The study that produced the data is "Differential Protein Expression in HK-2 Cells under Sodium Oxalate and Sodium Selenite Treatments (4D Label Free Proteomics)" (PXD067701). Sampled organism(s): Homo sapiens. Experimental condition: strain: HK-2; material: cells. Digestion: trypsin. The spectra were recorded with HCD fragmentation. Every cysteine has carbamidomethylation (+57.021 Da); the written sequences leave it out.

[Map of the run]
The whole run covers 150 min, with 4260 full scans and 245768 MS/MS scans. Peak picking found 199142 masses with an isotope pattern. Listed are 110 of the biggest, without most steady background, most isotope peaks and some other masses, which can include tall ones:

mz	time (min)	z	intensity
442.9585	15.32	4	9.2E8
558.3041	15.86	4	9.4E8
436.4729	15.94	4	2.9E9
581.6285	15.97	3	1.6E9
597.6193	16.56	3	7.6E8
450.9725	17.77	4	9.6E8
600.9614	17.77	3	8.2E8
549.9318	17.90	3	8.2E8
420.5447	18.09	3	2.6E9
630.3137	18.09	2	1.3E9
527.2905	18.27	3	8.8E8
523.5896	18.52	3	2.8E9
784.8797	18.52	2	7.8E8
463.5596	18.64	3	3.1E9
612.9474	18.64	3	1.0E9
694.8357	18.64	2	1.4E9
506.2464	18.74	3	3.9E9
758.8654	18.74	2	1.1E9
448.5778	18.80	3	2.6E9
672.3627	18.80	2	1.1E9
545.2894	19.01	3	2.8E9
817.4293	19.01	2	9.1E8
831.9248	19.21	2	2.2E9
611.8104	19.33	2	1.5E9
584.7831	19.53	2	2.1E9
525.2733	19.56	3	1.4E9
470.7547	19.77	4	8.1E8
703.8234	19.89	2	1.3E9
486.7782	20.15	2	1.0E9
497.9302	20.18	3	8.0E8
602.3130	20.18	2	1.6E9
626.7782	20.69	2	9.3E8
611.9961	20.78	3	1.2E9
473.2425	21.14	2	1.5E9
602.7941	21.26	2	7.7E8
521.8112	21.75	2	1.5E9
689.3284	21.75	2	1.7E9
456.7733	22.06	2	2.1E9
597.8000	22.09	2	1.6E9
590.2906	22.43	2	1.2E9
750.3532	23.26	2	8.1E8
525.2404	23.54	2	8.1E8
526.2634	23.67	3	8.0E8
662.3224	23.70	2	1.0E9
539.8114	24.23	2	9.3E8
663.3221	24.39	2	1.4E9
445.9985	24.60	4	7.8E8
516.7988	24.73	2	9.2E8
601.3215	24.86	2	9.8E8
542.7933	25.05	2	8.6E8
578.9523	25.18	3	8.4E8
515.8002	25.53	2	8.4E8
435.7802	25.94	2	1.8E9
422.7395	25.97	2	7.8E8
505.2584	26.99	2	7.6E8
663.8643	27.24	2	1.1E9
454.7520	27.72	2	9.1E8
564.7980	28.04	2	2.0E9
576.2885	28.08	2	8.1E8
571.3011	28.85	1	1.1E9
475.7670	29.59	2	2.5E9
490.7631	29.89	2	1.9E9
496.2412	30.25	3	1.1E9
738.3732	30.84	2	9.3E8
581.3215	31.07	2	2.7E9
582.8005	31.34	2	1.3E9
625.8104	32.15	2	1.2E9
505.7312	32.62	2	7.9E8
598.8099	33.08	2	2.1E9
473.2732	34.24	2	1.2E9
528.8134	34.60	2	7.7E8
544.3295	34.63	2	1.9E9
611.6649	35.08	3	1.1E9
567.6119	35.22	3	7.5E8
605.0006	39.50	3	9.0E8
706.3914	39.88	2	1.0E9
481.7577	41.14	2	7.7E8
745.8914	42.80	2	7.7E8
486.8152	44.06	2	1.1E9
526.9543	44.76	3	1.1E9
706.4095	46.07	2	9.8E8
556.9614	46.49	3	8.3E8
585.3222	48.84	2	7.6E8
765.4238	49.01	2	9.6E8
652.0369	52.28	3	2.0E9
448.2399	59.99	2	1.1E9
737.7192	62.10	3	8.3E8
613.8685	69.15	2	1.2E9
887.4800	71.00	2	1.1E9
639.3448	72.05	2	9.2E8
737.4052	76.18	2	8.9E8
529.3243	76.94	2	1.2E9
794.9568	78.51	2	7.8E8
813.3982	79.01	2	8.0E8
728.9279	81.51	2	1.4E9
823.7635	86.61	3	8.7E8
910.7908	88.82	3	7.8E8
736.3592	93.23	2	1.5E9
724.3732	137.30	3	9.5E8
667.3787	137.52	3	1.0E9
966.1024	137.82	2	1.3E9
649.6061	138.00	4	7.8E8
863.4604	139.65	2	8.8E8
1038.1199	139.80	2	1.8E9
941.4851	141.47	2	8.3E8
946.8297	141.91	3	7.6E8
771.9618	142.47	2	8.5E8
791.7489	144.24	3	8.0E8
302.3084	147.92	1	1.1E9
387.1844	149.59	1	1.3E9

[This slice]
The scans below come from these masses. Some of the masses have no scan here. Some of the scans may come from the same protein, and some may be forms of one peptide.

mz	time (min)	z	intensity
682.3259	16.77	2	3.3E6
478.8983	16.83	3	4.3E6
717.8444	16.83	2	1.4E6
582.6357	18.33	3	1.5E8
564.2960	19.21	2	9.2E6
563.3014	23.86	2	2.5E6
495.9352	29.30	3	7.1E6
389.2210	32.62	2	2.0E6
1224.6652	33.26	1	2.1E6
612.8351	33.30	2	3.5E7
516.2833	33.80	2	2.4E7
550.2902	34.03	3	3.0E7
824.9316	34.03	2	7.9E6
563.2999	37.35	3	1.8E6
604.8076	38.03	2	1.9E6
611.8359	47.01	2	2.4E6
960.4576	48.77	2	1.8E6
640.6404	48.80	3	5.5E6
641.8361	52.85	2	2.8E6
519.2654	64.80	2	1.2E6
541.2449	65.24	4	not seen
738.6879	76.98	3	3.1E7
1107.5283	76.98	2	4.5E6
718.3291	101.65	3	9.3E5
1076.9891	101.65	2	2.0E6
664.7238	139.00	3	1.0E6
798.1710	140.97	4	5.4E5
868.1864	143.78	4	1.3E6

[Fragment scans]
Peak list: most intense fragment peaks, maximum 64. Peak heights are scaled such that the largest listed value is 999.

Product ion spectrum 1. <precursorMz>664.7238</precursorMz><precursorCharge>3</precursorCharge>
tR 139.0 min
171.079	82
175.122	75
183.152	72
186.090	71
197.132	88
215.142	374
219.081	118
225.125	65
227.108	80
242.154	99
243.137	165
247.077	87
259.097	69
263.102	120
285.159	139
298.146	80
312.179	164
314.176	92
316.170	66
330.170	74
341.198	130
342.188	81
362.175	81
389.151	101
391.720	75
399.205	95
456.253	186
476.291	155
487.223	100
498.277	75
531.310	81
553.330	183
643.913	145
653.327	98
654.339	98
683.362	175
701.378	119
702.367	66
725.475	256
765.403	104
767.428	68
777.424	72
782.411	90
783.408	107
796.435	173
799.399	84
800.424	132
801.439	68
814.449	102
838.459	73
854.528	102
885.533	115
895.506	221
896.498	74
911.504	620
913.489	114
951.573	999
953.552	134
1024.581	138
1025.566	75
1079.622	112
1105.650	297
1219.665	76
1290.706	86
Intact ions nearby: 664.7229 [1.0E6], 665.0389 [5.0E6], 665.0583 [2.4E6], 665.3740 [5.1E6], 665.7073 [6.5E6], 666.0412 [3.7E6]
Proposed sequence: QGVPAFTVLQPEGPLAVLR
Match confidence: 90%
Fragment ions:
m/z 175.122: y1
m/z 725.475: y7
m/z 854.528: y8
m/z 951.573: y9
m/z 476.291: y9^2
m/z 1079.622: y10
m/z 186.090: b2
m/z 285.159: b3
m/z 701.378: b7
m/z 800.424: b8
m/z 531.310: y10-H2O^2
m/z 683.362: b7-H2O
m/z 783.408: b8-NH3
m/z 895.506: b9-H2O
m/z 896.498: b9-NH3
m/z 316.170: PAF internal

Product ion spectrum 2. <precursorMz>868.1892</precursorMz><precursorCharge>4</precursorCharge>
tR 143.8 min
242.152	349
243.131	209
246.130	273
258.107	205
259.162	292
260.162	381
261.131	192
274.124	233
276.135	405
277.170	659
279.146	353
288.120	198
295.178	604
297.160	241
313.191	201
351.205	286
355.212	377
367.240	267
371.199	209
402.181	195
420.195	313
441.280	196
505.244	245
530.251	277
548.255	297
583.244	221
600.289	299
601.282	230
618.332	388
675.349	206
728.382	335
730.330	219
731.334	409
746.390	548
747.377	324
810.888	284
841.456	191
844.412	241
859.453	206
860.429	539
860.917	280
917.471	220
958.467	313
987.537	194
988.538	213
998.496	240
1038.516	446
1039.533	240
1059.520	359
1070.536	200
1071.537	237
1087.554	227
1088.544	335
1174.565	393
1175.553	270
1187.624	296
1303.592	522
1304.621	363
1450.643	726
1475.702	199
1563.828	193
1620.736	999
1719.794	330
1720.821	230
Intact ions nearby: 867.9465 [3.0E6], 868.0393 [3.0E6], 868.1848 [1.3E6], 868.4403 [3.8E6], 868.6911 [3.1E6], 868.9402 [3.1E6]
Proposed sequence: unknown

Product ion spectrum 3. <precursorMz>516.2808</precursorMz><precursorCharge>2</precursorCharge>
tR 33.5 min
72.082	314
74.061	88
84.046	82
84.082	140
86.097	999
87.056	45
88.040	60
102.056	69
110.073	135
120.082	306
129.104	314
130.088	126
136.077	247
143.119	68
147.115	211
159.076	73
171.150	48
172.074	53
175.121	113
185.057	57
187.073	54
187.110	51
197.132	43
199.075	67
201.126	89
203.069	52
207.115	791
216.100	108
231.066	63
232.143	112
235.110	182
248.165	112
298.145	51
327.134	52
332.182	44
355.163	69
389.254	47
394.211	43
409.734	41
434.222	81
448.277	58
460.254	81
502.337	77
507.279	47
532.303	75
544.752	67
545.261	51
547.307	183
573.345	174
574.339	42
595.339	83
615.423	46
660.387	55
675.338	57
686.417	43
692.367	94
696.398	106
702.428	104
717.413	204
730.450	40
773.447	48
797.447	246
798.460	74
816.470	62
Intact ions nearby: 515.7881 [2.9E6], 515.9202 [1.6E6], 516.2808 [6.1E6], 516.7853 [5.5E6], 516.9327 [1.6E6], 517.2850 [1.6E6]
Proposed sequence: SFTTFTVTK
Match confidence: 99%
Fragment ions:
m/z 147.115: y1
m/z 248.165: y2
m/z 448.277: y4
m/z 595.339: y5
m/z 696.398: y6
m/z 797.447: y7
m/z 235.110: b2
m/z 129.104: y1-H2O
m/z 130.088: y1-NH3
m/z 207.115: a2
m/z 507.279: parent-H2O^2
m/z 72.082: V immonium
m/z 74.061: T immonium
m/z 84.082: K-NH3 immonium
m/z 120.082: F immonium

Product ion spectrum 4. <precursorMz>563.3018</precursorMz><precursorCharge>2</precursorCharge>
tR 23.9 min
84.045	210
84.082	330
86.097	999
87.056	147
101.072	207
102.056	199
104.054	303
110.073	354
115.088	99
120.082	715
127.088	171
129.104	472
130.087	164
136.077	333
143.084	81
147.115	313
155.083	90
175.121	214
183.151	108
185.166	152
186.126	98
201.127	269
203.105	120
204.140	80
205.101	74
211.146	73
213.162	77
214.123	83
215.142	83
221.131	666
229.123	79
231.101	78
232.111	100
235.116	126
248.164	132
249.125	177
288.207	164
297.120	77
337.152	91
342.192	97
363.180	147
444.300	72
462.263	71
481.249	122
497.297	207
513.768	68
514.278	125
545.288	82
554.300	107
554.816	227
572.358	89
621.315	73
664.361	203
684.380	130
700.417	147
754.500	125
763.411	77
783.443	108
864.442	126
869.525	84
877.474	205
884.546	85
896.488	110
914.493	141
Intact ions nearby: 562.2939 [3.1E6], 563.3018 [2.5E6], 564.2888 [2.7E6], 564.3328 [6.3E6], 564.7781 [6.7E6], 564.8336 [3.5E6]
Proposed sequence: TFNVTTVDTK
Match confidence: 90%
Fragment ions:
m/z 147.115: y1
m/z 248.164: y2
m/z 462.263: y4
m/z 664.361: y6
m/z 877.474: y8
m/z 249.125: b2
m/z 763.411: b7
m/z 129.104: y1-H2O
m/z 130.087: y1-NH3
m/z 221.131: a2
m/z 554.300: parent-H2O^2
m/z 84.082: K-NH3 immonium
m/z 87.056: N immonium
m/z 120.082: F immonium

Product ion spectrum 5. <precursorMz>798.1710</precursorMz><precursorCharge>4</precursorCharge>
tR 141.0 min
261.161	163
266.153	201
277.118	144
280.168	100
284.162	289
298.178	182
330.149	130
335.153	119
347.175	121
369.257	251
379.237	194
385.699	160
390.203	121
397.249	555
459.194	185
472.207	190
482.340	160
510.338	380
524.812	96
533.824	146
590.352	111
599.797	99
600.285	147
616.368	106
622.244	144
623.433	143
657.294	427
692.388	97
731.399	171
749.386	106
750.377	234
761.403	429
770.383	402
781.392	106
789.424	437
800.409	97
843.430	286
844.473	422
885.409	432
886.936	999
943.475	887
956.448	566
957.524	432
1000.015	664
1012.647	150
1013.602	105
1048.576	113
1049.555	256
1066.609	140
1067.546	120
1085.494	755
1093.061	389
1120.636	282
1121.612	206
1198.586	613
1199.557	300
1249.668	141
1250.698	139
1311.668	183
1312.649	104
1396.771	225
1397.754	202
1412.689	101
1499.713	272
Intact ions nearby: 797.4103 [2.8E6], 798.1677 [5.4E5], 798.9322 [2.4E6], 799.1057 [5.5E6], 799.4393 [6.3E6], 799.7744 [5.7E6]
Proposed sequence: LLKTCWSCRVLSGLGLM(+15.99)GAGGYVYWVAR
Match confidence: 60%
Fragment ions:
m/z 266.153: y4^2
m/z 1198.586: y11
m/z 599.797: y11^2
m/z 886.936: y17^2
m/z 943.475: y18^2
m/z 781.392: b13^2
m/z 1499.713: b27-NH3^2
m/z 369.257: RVL internal

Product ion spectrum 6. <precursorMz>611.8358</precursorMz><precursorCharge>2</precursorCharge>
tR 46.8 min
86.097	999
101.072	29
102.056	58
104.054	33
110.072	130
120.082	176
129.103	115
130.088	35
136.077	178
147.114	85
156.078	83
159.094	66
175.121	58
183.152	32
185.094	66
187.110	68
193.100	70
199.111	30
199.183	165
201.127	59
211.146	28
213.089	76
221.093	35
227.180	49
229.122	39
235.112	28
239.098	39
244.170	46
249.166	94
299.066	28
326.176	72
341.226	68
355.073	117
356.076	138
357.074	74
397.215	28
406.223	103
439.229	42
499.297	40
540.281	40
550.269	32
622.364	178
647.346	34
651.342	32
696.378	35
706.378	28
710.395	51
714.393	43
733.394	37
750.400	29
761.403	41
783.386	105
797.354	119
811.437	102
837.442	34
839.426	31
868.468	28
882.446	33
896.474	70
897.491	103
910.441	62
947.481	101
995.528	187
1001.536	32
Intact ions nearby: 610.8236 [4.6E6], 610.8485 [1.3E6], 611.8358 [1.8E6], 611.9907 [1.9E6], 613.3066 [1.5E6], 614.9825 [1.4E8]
Proposed sequence: DPIFQPPSPPK
Match confidence: 99%
Fragment ions:
m/z 147.114: y1
m/z 244.170: y2
m/z 341.226: y3
m/z 622.364: y6
m/z 897.491: y8
m/z 213.089: b2
m/z 326.176: b3
m/z 882.446: b8
m/z 129.103: y1-H2O
m/z 130.088: y1-NH3
m/z 733.394: y7-NH3
m/z 185.094: a2
m/z 86.097: L/I immonium
m/z 101.072: Q immonium
m/z 120.082: F immonium

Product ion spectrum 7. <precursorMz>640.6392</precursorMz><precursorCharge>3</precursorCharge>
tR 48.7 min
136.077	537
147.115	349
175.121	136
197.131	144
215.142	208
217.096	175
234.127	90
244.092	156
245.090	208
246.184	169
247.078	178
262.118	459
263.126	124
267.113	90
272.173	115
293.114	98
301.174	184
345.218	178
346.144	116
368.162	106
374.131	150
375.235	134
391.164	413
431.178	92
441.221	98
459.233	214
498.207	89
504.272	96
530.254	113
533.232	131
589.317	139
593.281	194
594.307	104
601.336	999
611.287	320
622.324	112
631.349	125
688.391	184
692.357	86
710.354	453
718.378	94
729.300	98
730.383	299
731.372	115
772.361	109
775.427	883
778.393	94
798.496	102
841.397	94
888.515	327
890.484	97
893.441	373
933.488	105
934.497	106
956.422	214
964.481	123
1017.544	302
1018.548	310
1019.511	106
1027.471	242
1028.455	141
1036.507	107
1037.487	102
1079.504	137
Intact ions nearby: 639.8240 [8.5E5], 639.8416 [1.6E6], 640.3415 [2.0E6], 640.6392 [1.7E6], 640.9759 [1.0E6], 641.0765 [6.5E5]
Proposed sequence: DHSGTLVMDAYEPEISR
Match confidence: 99%
Fragment ions:
m/z 175.121: y1
m/z 375.235: y3
m/z 504.272: y4
m/z 601.336: y5
m/z 301.174: y5^2
m/z 730.383: y6
m/z 893.441: y7
m/z 964.481: y8
m/z 1079.504: y9
m/z 498.207: b5
m/z 611.287: b6
m/z 710.354: b7
m/z 841.397: b8
m/z 956.422: b9
m/z 1027.471: b10
m/z 593.281: b6-H2O
m/z 346.144: VMD internal
m/z 459.233: LVMD internal
m/z 136.077: Y immonium

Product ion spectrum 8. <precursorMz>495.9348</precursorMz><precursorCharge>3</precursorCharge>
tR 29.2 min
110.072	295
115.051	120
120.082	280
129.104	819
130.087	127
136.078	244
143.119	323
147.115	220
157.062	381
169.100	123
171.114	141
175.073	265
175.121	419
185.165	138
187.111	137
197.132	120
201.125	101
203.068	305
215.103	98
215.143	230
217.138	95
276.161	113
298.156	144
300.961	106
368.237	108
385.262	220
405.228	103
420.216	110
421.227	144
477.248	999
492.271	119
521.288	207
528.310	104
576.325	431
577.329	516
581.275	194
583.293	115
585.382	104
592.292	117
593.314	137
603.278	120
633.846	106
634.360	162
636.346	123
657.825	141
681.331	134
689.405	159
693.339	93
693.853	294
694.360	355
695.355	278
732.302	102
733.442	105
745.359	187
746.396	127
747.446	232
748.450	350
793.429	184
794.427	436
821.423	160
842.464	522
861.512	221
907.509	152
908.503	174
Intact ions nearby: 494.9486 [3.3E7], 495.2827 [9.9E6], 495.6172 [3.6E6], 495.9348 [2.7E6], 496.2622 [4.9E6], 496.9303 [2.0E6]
Proposed sequence: VDSEGHLYTVPIR
Match confidence: 99%
Fragment ions:
m/z 175.121: y1
m/z 385.262: y3
m/z 585.382: y5
m/z 748.450: y6
m/z 861.512: y7
m/z 528.310: y9^2
m/z 636.346: y11^2
m/z 693.853: y12^2
m/z 215.103: b2
m/z 368.237: y3-NH3
m/z 187.111: a2
m/z 110.072: H immonium
m/z 136.078: Y immonium
m/z 694.360: y12^2+i

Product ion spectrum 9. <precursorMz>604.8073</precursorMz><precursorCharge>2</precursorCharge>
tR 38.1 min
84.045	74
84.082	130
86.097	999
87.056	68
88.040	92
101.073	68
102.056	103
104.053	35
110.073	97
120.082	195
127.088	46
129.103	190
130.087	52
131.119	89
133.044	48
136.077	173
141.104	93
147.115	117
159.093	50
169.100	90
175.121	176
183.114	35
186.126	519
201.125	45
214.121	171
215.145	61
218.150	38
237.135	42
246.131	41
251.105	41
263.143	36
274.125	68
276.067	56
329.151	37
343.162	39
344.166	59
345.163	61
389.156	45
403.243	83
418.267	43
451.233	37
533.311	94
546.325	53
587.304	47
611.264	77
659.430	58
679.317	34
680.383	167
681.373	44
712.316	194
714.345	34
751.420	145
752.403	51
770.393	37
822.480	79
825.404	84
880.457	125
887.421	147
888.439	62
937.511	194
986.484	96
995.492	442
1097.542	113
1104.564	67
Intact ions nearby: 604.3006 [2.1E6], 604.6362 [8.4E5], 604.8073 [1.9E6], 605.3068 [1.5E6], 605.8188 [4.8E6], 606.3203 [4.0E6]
Proposed sequence: NVDEAFSSLAR
Match confidence: 99%
Fragment ions:
m/z 175.121: y1
m/z 533.311: y5
m/z 680.383: y6
m/z 751.420: y7
m/z 880.457: y8
m/z 995.492: y9
m/z 214.121: b2
m/z 329.151: b3
m/z 87.056: a1
m/z 186.126: a2
m/z 183.114: SL-H2O internal
m/z 201.125: SL internal
m/z 84.045: E-H2O immonium
m/z 86.097: L/I immonium
m/z 88.040: D immonium
m/z 102.056: E immonium
m/z 120.082: F immonium

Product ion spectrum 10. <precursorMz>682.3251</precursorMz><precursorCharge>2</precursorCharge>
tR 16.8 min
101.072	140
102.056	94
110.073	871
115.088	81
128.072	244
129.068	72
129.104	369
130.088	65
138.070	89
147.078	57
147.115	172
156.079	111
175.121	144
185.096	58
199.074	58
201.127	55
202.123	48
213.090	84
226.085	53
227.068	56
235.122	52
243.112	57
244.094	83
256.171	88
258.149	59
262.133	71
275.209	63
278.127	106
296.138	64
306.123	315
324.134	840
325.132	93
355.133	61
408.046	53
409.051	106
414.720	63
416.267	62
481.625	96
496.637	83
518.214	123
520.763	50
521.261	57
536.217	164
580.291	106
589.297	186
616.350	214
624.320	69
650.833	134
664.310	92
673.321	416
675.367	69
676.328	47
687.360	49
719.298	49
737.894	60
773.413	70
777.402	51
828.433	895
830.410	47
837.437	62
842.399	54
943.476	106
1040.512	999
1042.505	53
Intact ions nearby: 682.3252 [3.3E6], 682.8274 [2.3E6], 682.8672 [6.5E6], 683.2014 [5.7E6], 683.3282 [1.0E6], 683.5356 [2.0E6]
Proposed sequence: EGHPDPDAELQR
Match confidence: 80%
Fragment ions:
m/z 175.121: y1
m/z 416.267: y3
m/z 616.350: y5
m/z 828.433: y7
m/z 414.720: y7^2
m/z 1040.512: y9
m/z 520.763: y9^2
m/z 589.297: y10^2
m/z 324.134: b3
m/z 536.217: b5
m/z 580.291: y10-H2O^2
m/z 306.123: b3-H2O
m/z 102.056: a1
m/z 296.138: a3
m/z 673.321: parent-H2O^2
m/z 185.096: PD-CO internal
m/z 213.090: PD internal
m/z 235.122: HP internal
m/z 101.072: Q immonium
m/z 110.073: H immonium
m/z 521.261: y9^2+i

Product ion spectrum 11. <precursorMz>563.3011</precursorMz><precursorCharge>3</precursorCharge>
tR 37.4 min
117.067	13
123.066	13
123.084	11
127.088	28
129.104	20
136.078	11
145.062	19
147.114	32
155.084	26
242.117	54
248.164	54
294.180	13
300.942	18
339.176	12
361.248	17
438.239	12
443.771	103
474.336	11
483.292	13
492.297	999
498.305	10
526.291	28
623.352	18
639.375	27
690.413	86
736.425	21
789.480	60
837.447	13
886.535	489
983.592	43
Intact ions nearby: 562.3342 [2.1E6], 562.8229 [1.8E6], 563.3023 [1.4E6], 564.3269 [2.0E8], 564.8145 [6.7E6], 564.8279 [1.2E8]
Proposed sequence: unassigned

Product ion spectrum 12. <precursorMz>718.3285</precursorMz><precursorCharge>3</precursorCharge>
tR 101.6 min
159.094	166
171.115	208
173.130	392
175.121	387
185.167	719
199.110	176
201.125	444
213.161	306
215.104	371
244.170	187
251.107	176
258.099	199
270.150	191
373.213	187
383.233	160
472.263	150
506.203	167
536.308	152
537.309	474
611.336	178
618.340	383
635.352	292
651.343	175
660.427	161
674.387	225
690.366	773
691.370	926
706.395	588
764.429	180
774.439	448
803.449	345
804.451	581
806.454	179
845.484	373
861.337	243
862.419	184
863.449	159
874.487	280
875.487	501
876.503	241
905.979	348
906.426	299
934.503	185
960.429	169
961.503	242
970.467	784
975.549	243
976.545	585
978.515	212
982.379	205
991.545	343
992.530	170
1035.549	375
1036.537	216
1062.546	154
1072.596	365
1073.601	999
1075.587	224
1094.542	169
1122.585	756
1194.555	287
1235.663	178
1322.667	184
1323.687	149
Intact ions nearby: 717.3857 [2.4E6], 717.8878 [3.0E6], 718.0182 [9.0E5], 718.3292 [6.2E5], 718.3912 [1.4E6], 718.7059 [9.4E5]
Proposed sequence: TSWSPCPDCAGEVAEFLAR
Match confidence: 75%
Fragment ions:
m/z 175.121: y1
m/z 635.352: y5
m/z 706.395: y6
m/z 934.503: y8
m/z 1062.546: y10
m/z 159.094: W immonium

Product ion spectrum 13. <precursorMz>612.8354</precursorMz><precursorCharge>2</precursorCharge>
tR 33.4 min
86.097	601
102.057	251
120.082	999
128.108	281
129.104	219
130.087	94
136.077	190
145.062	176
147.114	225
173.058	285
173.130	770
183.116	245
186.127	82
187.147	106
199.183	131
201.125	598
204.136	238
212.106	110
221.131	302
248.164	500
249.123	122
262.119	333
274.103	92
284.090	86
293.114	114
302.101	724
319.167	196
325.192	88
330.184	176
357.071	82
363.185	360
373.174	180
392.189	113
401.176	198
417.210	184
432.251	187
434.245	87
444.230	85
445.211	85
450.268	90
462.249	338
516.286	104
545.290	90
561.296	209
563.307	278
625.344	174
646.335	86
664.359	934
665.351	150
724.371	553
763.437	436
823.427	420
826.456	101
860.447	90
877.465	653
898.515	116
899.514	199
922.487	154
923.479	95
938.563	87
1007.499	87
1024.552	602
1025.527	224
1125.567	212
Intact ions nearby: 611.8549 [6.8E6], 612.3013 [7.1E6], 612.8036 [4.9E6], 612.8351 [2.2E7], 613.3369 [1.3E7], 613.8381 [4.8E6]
Relative to scan 4, this peptide measures about 99.07 Da heavier. Recurring here: scan 4's y1, y2, y6 and y8.
Proposed sequence: VTFNVTTVDTK
Match confidence: 99%
Fragment ions:
m/z 147.114: y1
m/z 248.164: y2
m/z 363.185: y3
m/z 462.249: y4
m/z 563.307: y5
m/z 664.359: y6
m/z 877.465: y8
m/z 1125.567: y10
m/z 201.125: b2
m/z 561.296: b5
m/z 129.104: y1-H2O
m/z 130.087: y1-NH3
m/z 545.290: y5-H2O
m/z 646.335: y6-H2O
m/z 860.447: y8-NH3
m/z 1007.499: y9-NH3
m/z 183.116: b2-H2O
m/z 330.184: b3-H2O
m/z 444.230: b4-H2O
m/z 445.211: b4-NH3
m/z 173.130: a2
m/z 221.131: TF-CO internal
m/z 249.123: TF internal
m/z 262.119: FN internal
m/z 120.082: F immonium

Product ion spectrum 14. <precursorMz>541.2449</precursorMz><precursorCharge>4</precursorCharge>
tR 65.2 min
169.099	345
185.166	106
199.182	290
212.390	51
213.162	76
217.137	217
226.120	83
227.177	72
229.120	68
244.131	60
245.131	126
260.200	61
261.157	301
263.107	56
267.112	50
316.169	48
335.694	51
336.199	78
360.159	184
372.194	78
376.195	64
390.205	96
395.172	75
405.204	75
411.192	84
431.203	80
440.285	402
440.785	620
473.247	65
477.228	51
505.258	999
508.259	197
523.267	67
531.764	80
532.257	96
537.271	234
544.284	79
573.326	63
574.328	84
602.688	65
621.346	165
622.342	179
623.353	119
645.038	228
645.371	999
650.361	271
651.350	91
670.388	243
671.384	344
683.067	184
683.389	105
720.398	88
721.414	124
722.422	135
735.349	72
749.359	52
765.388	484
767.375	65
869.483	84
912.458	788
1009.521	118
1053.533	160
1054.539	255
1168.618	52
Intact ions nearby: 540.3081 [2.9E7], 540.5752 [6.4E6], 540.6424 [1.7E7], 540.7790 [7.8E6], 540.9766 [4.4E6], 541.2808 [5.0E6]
Proposed sequence: DEYREKSESGGSEYGTGPGR with an M+1 precursor
Match confidence: 50%
Fragment ions:
m/z 244.131: y5^2
m/z 544.284: y6
m/z 411.192: b6^2

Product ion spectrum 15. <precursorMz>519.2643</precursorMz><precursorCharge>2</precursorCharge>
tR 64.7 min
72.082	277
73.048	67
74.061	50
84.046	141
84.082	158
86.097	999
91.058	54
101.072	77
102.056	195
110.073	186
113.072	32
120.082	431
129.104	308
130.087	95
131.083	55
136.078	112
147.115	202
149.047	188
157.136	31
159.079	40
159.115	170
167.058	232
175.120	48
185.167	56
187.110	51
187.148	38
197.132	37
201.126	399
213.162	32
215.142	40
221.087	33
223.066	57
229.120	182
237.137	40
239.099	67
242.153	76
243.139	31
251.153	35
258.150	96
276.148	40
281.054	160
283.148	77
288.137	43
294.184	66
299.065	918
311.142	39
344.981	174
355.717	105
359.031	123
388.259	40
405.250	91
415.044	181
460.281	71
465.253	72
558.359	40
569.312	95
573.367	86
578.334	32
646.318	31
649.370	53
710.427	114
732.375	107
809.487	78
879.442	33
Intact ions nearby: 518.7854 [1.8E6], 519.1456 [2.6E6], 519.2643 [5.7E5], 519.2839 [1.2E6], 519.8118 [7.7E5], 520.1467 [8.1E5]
Proposed sequence: GTFYFQFK
Match confidence: 85%
Fragment ions:
m/z 147.115: y1
m/z 294.184: y2
m/z 569.312: y4
m/z 732.375: y5
m/z 879.442: y6
m/z 159.079: b2
m/z 129.104: y1-H2O
m/z 130.087: y1-NH3
m/z 288.137: b3-H2O
m/z 131.083: a2
m/z 74.061: T immonium
m/z 84.046: Q-NH3 immonium
m/z 84.082: K-NH3 immonium
m/z 101.072: Q immonium
m/z 120.082: F immonium
m/z 136.078: Y immonium

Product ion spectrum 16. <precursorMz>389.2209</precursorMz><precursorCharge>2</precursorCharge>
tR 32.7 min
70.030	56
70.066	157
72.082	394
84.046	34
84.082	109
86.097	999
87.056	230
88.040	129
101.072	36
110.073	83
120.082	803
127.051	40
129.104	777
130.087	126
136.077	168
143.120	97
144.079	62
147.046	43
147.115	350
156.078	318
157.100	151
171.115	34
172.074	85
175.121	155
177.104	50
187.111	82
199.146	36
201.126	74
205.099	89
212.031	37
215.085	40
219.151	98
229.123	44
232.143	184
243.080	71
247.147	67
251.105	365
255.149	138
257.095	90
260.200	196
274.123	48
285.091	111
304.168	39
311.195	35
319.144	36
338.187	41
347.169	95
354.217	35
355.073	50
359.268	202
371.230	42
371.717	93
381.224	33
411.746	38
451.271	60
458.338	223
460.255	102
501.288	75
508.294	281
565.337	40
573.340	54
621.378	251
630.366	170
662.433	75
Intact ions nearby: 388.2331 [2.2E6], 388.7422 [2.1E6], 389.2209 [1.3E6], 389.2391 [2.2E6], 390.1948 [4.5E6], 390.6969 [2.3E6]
Proposed sequence: FGLIDGR
Match confidence: 95%
Fragment ions:
m/z 175.121: y1
m/z 232.143: y2
m/z 347.169: y3
m/z 460.255: y4
m/z 573.340: y5
m/z 630.366: y6
m/z 205.099: b2
m/z 177.104: a2
m/z 86.097: L/I immonium
m/z 88.040: D immonium
m/z 120.082: F immonium

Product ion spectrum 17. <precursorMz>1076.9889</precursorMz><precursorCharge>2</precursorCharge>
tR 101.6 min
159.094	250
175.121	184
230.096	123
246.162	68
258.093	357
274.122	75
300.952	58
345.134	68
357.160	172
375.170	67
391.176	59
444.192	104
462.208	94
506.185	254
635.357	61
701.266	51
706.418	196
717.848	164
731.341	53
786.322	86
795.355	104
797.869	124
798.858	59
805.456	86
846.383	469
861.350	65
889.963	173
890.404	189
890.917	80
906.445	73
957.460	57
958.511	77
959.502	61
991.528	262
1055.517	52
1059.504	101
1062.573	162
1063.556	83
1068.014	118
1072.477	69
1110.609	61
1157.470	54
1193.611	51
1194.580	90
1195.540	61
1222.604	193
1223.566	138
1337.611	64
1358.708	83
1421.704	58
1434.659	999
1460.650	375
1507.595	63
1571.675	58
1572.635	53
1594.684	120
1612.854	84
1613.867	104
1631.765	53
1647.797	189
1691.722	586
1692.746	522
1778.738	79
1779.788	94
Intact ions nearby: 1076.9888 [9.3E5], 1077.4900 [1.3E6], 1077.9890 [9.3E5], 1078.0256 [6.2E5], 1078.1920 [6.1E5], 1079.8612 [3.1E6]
Proposed sequence: TSWSPCPDCAGEVAEFLAR
Match confidence: 99%
Fragment ions:
m/z 175.121: y1
m/z 246.162: y2
m/z 635.357: y5
m/z 805.456: y7
m/z 991.528: y9
m/z 1062.573: y10
m/z 1222.604: y11
m/z 1337.611: y12
m/z 1434.659: y13
m/z 717.848: y13^2
m/z 1594.684: y14
m/z 797.869: y14^2
m/z 1691.722: y15
m/z 846.383: y15^2
m/z 375.170: b3
m/z 462.208: b4
m/z 357.160: b3-H2O
m/z 444.192: b4-H2O
m/z 701.266: b6-H2O
m/z 230.096: PC-CO internal
m/z 258.093: PC internal
m/z 274.122: SW internal
m/z 159.094: W immonium

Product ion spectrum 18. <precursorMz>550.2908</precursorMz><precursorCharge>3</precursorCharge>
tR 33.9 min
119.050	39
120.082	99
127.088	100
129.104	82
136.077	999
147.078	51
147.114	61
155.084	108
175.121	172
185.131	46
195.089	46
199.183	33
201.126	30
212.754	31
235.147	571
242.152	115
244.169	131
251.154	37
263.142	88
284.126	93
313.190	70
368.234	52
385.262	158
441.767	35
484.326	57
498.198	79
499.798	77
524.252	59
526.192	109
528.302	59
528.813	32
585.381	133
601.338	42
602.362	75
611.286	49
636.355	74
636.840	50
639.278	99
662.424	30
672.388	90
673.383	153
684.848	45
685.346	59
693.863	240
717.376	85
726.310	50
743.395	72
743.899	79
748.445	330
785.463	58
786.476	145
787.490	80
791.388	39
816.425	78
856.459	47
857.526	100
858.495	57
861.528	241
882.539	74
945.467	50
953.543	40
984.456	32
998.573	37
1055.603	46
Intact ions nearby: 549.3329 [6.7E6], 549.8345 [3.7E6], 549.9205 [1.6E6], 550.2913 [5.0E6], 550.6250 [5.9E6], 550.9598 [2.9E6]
Relative to scan 8, the neutral mass is about 163.07 Da heavier. Recurring here: that scan's y1, y3, y5, y6, y7, y9^2, y11^2 and y12^2.
Proposed sequence: YVDSEGHLYTVPIR
Match confidence: 99%
Fragment ions:
m/z 175.121: y1
m/z 385.262: y3
m/z 484.326: y4
m/z 585.381: y5
m/z 748.445: y6
m/z 861.528: y7
m/z 998.573: y8
m/z 499.798: y8^2
m/z 1055.603: y9
m/z 528.302: y9^2
m/z 636.355: y11^2
m/z 693.863: y12^2
m/z 743.395: y13^2
m/z 263.142: b2
m/z 368.234: y3-NH3
m/z 684.848: y12-H2O^2
m/z 685.346: y12-NH3^2
m/z 235.147: a2
m/z 195.089: GH internal
m/z 201.126: TV internal
m/z 251.154: HL internal
m/z 136.077: Y immonium
m/z 743.899: y13^2+i

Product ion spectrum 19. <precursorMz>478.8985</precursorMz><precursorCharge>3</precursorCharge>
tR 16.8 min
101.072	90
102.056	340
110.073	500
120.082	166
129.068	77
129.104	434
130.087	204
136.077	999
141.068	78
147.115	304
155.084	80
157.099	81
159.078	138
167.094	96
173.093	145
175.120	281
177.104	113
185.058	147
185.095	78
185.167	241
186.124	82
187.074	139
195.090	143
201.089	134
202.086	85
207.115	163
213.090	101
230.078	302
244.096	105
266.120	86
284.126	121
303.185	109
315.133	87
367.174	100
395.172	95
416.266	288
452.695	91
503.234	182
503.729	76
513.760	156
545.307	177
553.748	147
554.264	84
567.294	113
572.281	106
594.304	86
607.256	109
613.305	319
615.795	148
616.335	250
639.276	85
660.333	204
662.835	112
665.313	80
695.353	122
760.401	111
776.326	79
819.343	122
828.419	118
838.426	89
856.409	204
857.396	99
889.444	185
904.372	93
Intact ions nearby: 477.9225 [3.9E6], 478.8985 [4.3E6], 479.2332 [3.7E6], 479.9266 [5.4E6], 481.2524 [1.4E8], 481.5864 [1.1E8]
Proposed sequence: AEGHPDPDAELQR
Match confidence: 99%
Fragment ions:
m/z 175.120: y1
m/z 303.185: y2
m/z 416.266: y3
m/z 545.307: y4
m/z 616.335: y5
m/z 828.419: y7
m/z 201.089: b2
m/z 395.172: b4
m/z 607.256: b6
m/z 819.343: b8
m/z 173.093: a2
m/z 367.174: a4
m/z 284.126: PDA internal
m/z 101.072: Q immonium
m/z 102.056: E immonium
m/z 110.073: H immonium

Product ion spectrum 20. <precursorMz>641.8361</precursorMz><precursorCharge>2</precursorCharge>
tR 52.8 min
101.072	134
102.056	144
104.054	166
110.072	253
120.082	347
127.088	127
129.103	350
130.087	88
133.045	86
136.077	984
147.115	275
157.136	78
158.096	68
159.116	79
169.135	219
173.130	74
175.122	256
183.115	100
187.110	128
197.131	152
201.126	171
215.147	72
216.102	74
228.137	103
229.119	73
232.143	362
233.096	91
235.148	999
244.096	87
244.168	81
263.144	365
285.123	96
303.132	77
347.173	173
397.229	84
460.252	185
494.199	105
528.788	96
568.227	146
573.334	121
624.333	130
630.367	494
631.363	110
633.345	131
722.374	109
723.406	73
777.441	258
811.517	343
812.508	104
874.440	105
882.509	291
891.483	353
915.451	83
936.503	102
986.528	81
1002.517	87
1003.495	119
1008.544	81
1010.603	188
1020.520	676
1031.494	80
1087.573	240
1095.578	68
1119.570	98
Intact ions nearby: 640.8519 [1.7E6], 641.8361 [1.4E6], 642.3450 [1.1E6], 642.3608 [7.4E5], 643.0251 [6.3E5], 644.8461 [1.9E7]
Relative to scan 16, the neutral mass is about 505.23 Da heavier. Recurring here: that scan's y1, y2, y3, y4, y5 and y6.
Proposed sequence: YVENFGLIDGR
Match confidence: 99%
Fragment ions:
m/z 175.122: y1
m/z 232.143: y2
m/z 347.173: y3
m/z 460.252: y4
m/z 573.334: y5
m/z 630.367: y6
m/z 777.441: y7
m/z 891.483: y8
m/z 1020.520: y9
m/z 1119.570: y10
m/z 263.144: b2
m/z 936.503: b8
m/z 158.096: y1-NH3
m/z 874.440: y8-NH3
m/z 1002.517: y9-H2O
m/z 1003.495: y9-NH3
m/z 235.148: a2
m/z 201.126: VE-CO internal
m/z 216.102: EN-CO internal
m/z 229.119: VE internal
m/z 244.096: EN internal
m/z 102.056: E immonium
m/z 120.082: F immonium
m/z 136.077: Y immonium

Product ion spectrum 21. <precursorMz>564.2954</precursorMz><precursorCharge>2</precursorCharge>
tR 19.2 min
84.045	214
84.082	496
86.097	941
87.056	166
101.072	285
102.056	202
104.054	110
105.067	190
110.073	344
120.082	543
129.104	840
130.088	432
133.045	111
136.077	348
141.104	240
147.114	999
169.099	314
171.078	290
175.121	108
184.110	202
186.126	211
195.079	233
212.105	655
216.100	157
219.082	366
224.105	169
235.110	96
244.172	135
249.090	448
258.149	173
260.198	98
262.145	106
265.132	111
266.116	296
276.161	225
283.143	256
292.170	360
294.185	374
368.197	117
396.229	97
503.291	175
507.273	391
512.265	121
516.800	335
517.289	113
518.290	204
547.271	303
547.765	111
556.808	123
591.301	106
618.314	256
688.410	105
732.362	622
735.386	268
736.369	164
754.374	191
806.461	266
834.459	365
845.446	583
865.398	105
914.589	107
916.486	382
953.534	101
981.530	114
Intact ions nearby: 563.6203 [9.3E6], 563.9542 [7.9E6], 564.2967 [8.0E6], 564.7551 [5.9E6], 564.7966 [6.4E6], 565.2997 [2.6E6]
Proposed sequence: NPALNDNLEK
Match confidence: 99%
Fragment ions:
m/z 147.114: y1
m/z 276.161: y2
m/z 503.291: y4
m/z 618.314: y5
m/z 732.362: y6
m/z 845.446: y7
m/z 916.486: y8
m/z 507.273: y9^2
m/z 212.105: b2
m/z 283.143: b3
m/z 396.229: b4
m/z 129.104: y1-H2O
m/z 130.088: y1-NH3
m/z 258.149: y2-H2O
m/z 195.079: b2-NH3
m/z 265.132: b3-H2O
m/z 266.116: b3-NH3
m/z 87.056: a1
m/z 184.110: a2
m/z 141.104: PA-CO internal
m/z 169.099: PA internal
m/z 84.045: E-H2O immonium
m/z 84.082: K-NH3 immonium
m/z 86.097: L/I immonium
m/z 102.056: E immonium

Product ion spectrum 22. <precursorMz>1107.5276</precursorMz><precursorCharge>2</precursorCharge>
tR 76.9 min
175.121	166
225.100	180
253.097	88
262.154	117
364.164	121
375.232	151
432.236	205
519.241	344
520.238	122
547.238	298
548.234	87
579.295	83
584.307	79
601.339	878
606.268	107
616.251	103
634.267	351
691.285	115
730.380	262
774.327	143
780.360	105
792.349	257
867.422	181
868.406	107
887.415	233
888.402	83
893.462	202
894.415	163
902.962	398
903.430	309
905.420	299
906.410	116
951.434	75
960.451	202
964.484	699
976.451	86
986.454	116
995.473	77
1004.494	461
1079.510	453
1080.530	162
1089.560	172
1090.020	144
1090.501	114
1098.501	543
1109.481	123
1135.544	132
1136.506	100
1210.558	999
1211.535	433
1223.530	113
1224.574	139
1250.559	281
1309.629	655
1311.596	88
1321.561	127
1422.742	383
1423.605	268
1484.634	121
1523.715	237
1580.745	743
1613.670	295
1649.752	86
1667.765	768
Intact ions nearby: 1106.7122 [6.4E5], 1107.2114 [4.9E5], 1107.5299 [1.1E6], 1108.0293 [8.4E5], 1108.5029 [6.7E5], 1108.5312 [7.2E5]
Relative to scan 7, the neutral mass is about 294.14 Da heavier. Recurring here: scan 7's y1, y3, y5, y6, y8 and y9. Shifted by that mass: that scan's b5 to 792.349 (b7 here), b6 to 905.420 (b8 here), b7 to 1004.494 (b9 here), b8 to 1135.544 (b10 here), b9 to 1250.559 (b11 here).
Proposed sequence: FFDHSGTLVMDAYEPEISR
Match confidence: 99%
Fragment ions:
m/z 175.121: y1
m/z 262.154: y2
m/z 375.232: y3
m/z 601.339: y5
m/z 730.380: y6
m/z 964.484: y8
m/z 1079.510: y9
m/z 1210.558: y10
m/z 1309.629: y11
m/z 1523.715: y13
m/z 1580.745: y14
m/z 1667.765: y15
m/z 960.451: y17^2
m/z 547.238: b4
m/z 634.267: b5
m/z 691.285: b6
m/z 792.349: b7
m/z 905.420: b8
m/z 1004.494: b9
m/z 1135.544: b10
m/z 1250.559: b11
m/z 1484.634: b13
m/z 1613.670: b14
m/z 584.307: y5-NH3
m/z 1649.752: y15-H2O
m/z 894.415: y16-NH3^2
m/z 951.434: y17-H2O^2
m/z 616.251: b5-H2O
m/z 774.327: b7-H2O
m/z 887.415: b8-H2O
m/z 986.454: b9-H2O
m/z 519.241: a4
m/z 606.268: a5
m/z 1098.501: parent-H2O^2
m/z 225.100: HS internal
m/z 253.097: DH internal

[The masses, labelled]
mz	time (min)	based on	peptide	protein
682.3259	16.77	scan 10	EGHPDPDAELQR (uncertain)	RBM25, if the peptide is right
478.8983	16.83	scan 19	AEGHPDPDAELQR	RBM25
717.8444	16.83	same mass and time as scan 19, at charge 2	AEGHPDPDAELQR	RBM25
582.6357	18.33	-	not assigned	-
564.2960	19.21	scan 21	NPALNDNLEK	CLIC1
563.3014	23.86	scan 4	TFNVTTVDTK	CLIC1
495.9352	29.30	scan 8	VDSEGHLYTVPIR	CAV1
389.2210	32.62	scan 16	FGLIDGR	SPCS2
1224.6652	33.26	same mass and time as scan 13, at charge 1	VTFNVTTVDTK	CLIC1
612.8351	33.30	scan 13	VTFNVTTVDTK	CLIC1
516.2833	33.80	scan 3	SFTTFTVTK	CAV1
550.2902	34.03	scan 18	YVDSEGHLYTVPIR	CAV1
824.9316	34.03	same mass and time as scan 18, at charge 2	YVDSEGHLYTVPIR	CAV1
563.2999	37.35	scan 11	not assigned	-
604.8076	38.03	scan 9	NVDEAFSSLAR	RAB13
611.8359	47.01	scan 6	DPIFQPPSPPK	FPGS
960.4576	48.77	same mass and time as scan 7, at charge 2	DHSGTLVMDAYEPEISR	SPCS2
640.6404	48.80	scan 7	DHSGTLVMDAYEPEISR	SPCS2
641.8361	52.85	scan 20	YVENFGLIDGR	SPCS2
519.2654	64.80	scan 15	GTFYFQFK	APOBEC3C
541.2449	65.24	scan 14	DEYREKSESGGSEYGTGPGR with an M+1 precursor (uncertain)	CHD3, if the peptide is right
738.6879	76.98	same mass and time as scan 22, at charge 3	FFDHSGTLVMDAYEPEISR	SPCS2
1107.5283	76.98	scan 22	FFDHSGTLVMDAYEPEISR	SPCS2
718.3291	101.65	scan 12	TSWSPCPDCAGEVAEFLAR (uncertain)	APOBEC3C, if the peptide is right
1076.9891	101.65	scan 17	TSWSPCPDCAGEVAEFLAR	APOBEC3C
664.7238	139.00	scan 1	QGVPAFTVLQPEGPLAVLR	FPGS
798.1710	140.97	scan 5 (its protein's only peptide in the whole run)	LLKTCWSCRVLSGLGLM(+15.99)GAGGYVYWVAR (uncertain)	DMAC1, if the peptide is right (rests on one peptide)
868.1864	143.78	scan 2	not assigned	-

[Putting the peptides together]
- Scans 1 and 6: 2 peptides of Folylpolyglutamate synthase, mitochondrial (FPGS, Q05932). These scans cover residues 249-267 and 532-542 of its 587 residues.
- Scans 3, 8 and 18: 3 peptides of Caveolin-1 (CAV1, Q03135). These scans cover residues 6-19 and 88-96 of its 178 residues.
- Scans 4, 13 and 21: 3 peptides of Chloride intracellular channel protein 1 (CLIC1, O00299). These scans cover residues 39-49 and 122-131 of its 241 residues.
- Scans 7, 16, 20 and 22: 4 peptides of Signal peptidase complex subunit 2 (SPCS2, Q15005). These scans cover residues 74-84 and 196-214 of its 226 residues.
- Scans 15 and 17: 2 peptides of DNA dC->dU-editing enzyme APOBEC-3C (APOBEC3C, Q9NRW3). These scans cover residues 15-22 and 92-110 of its 190 residues. Scan 12 may belong here too.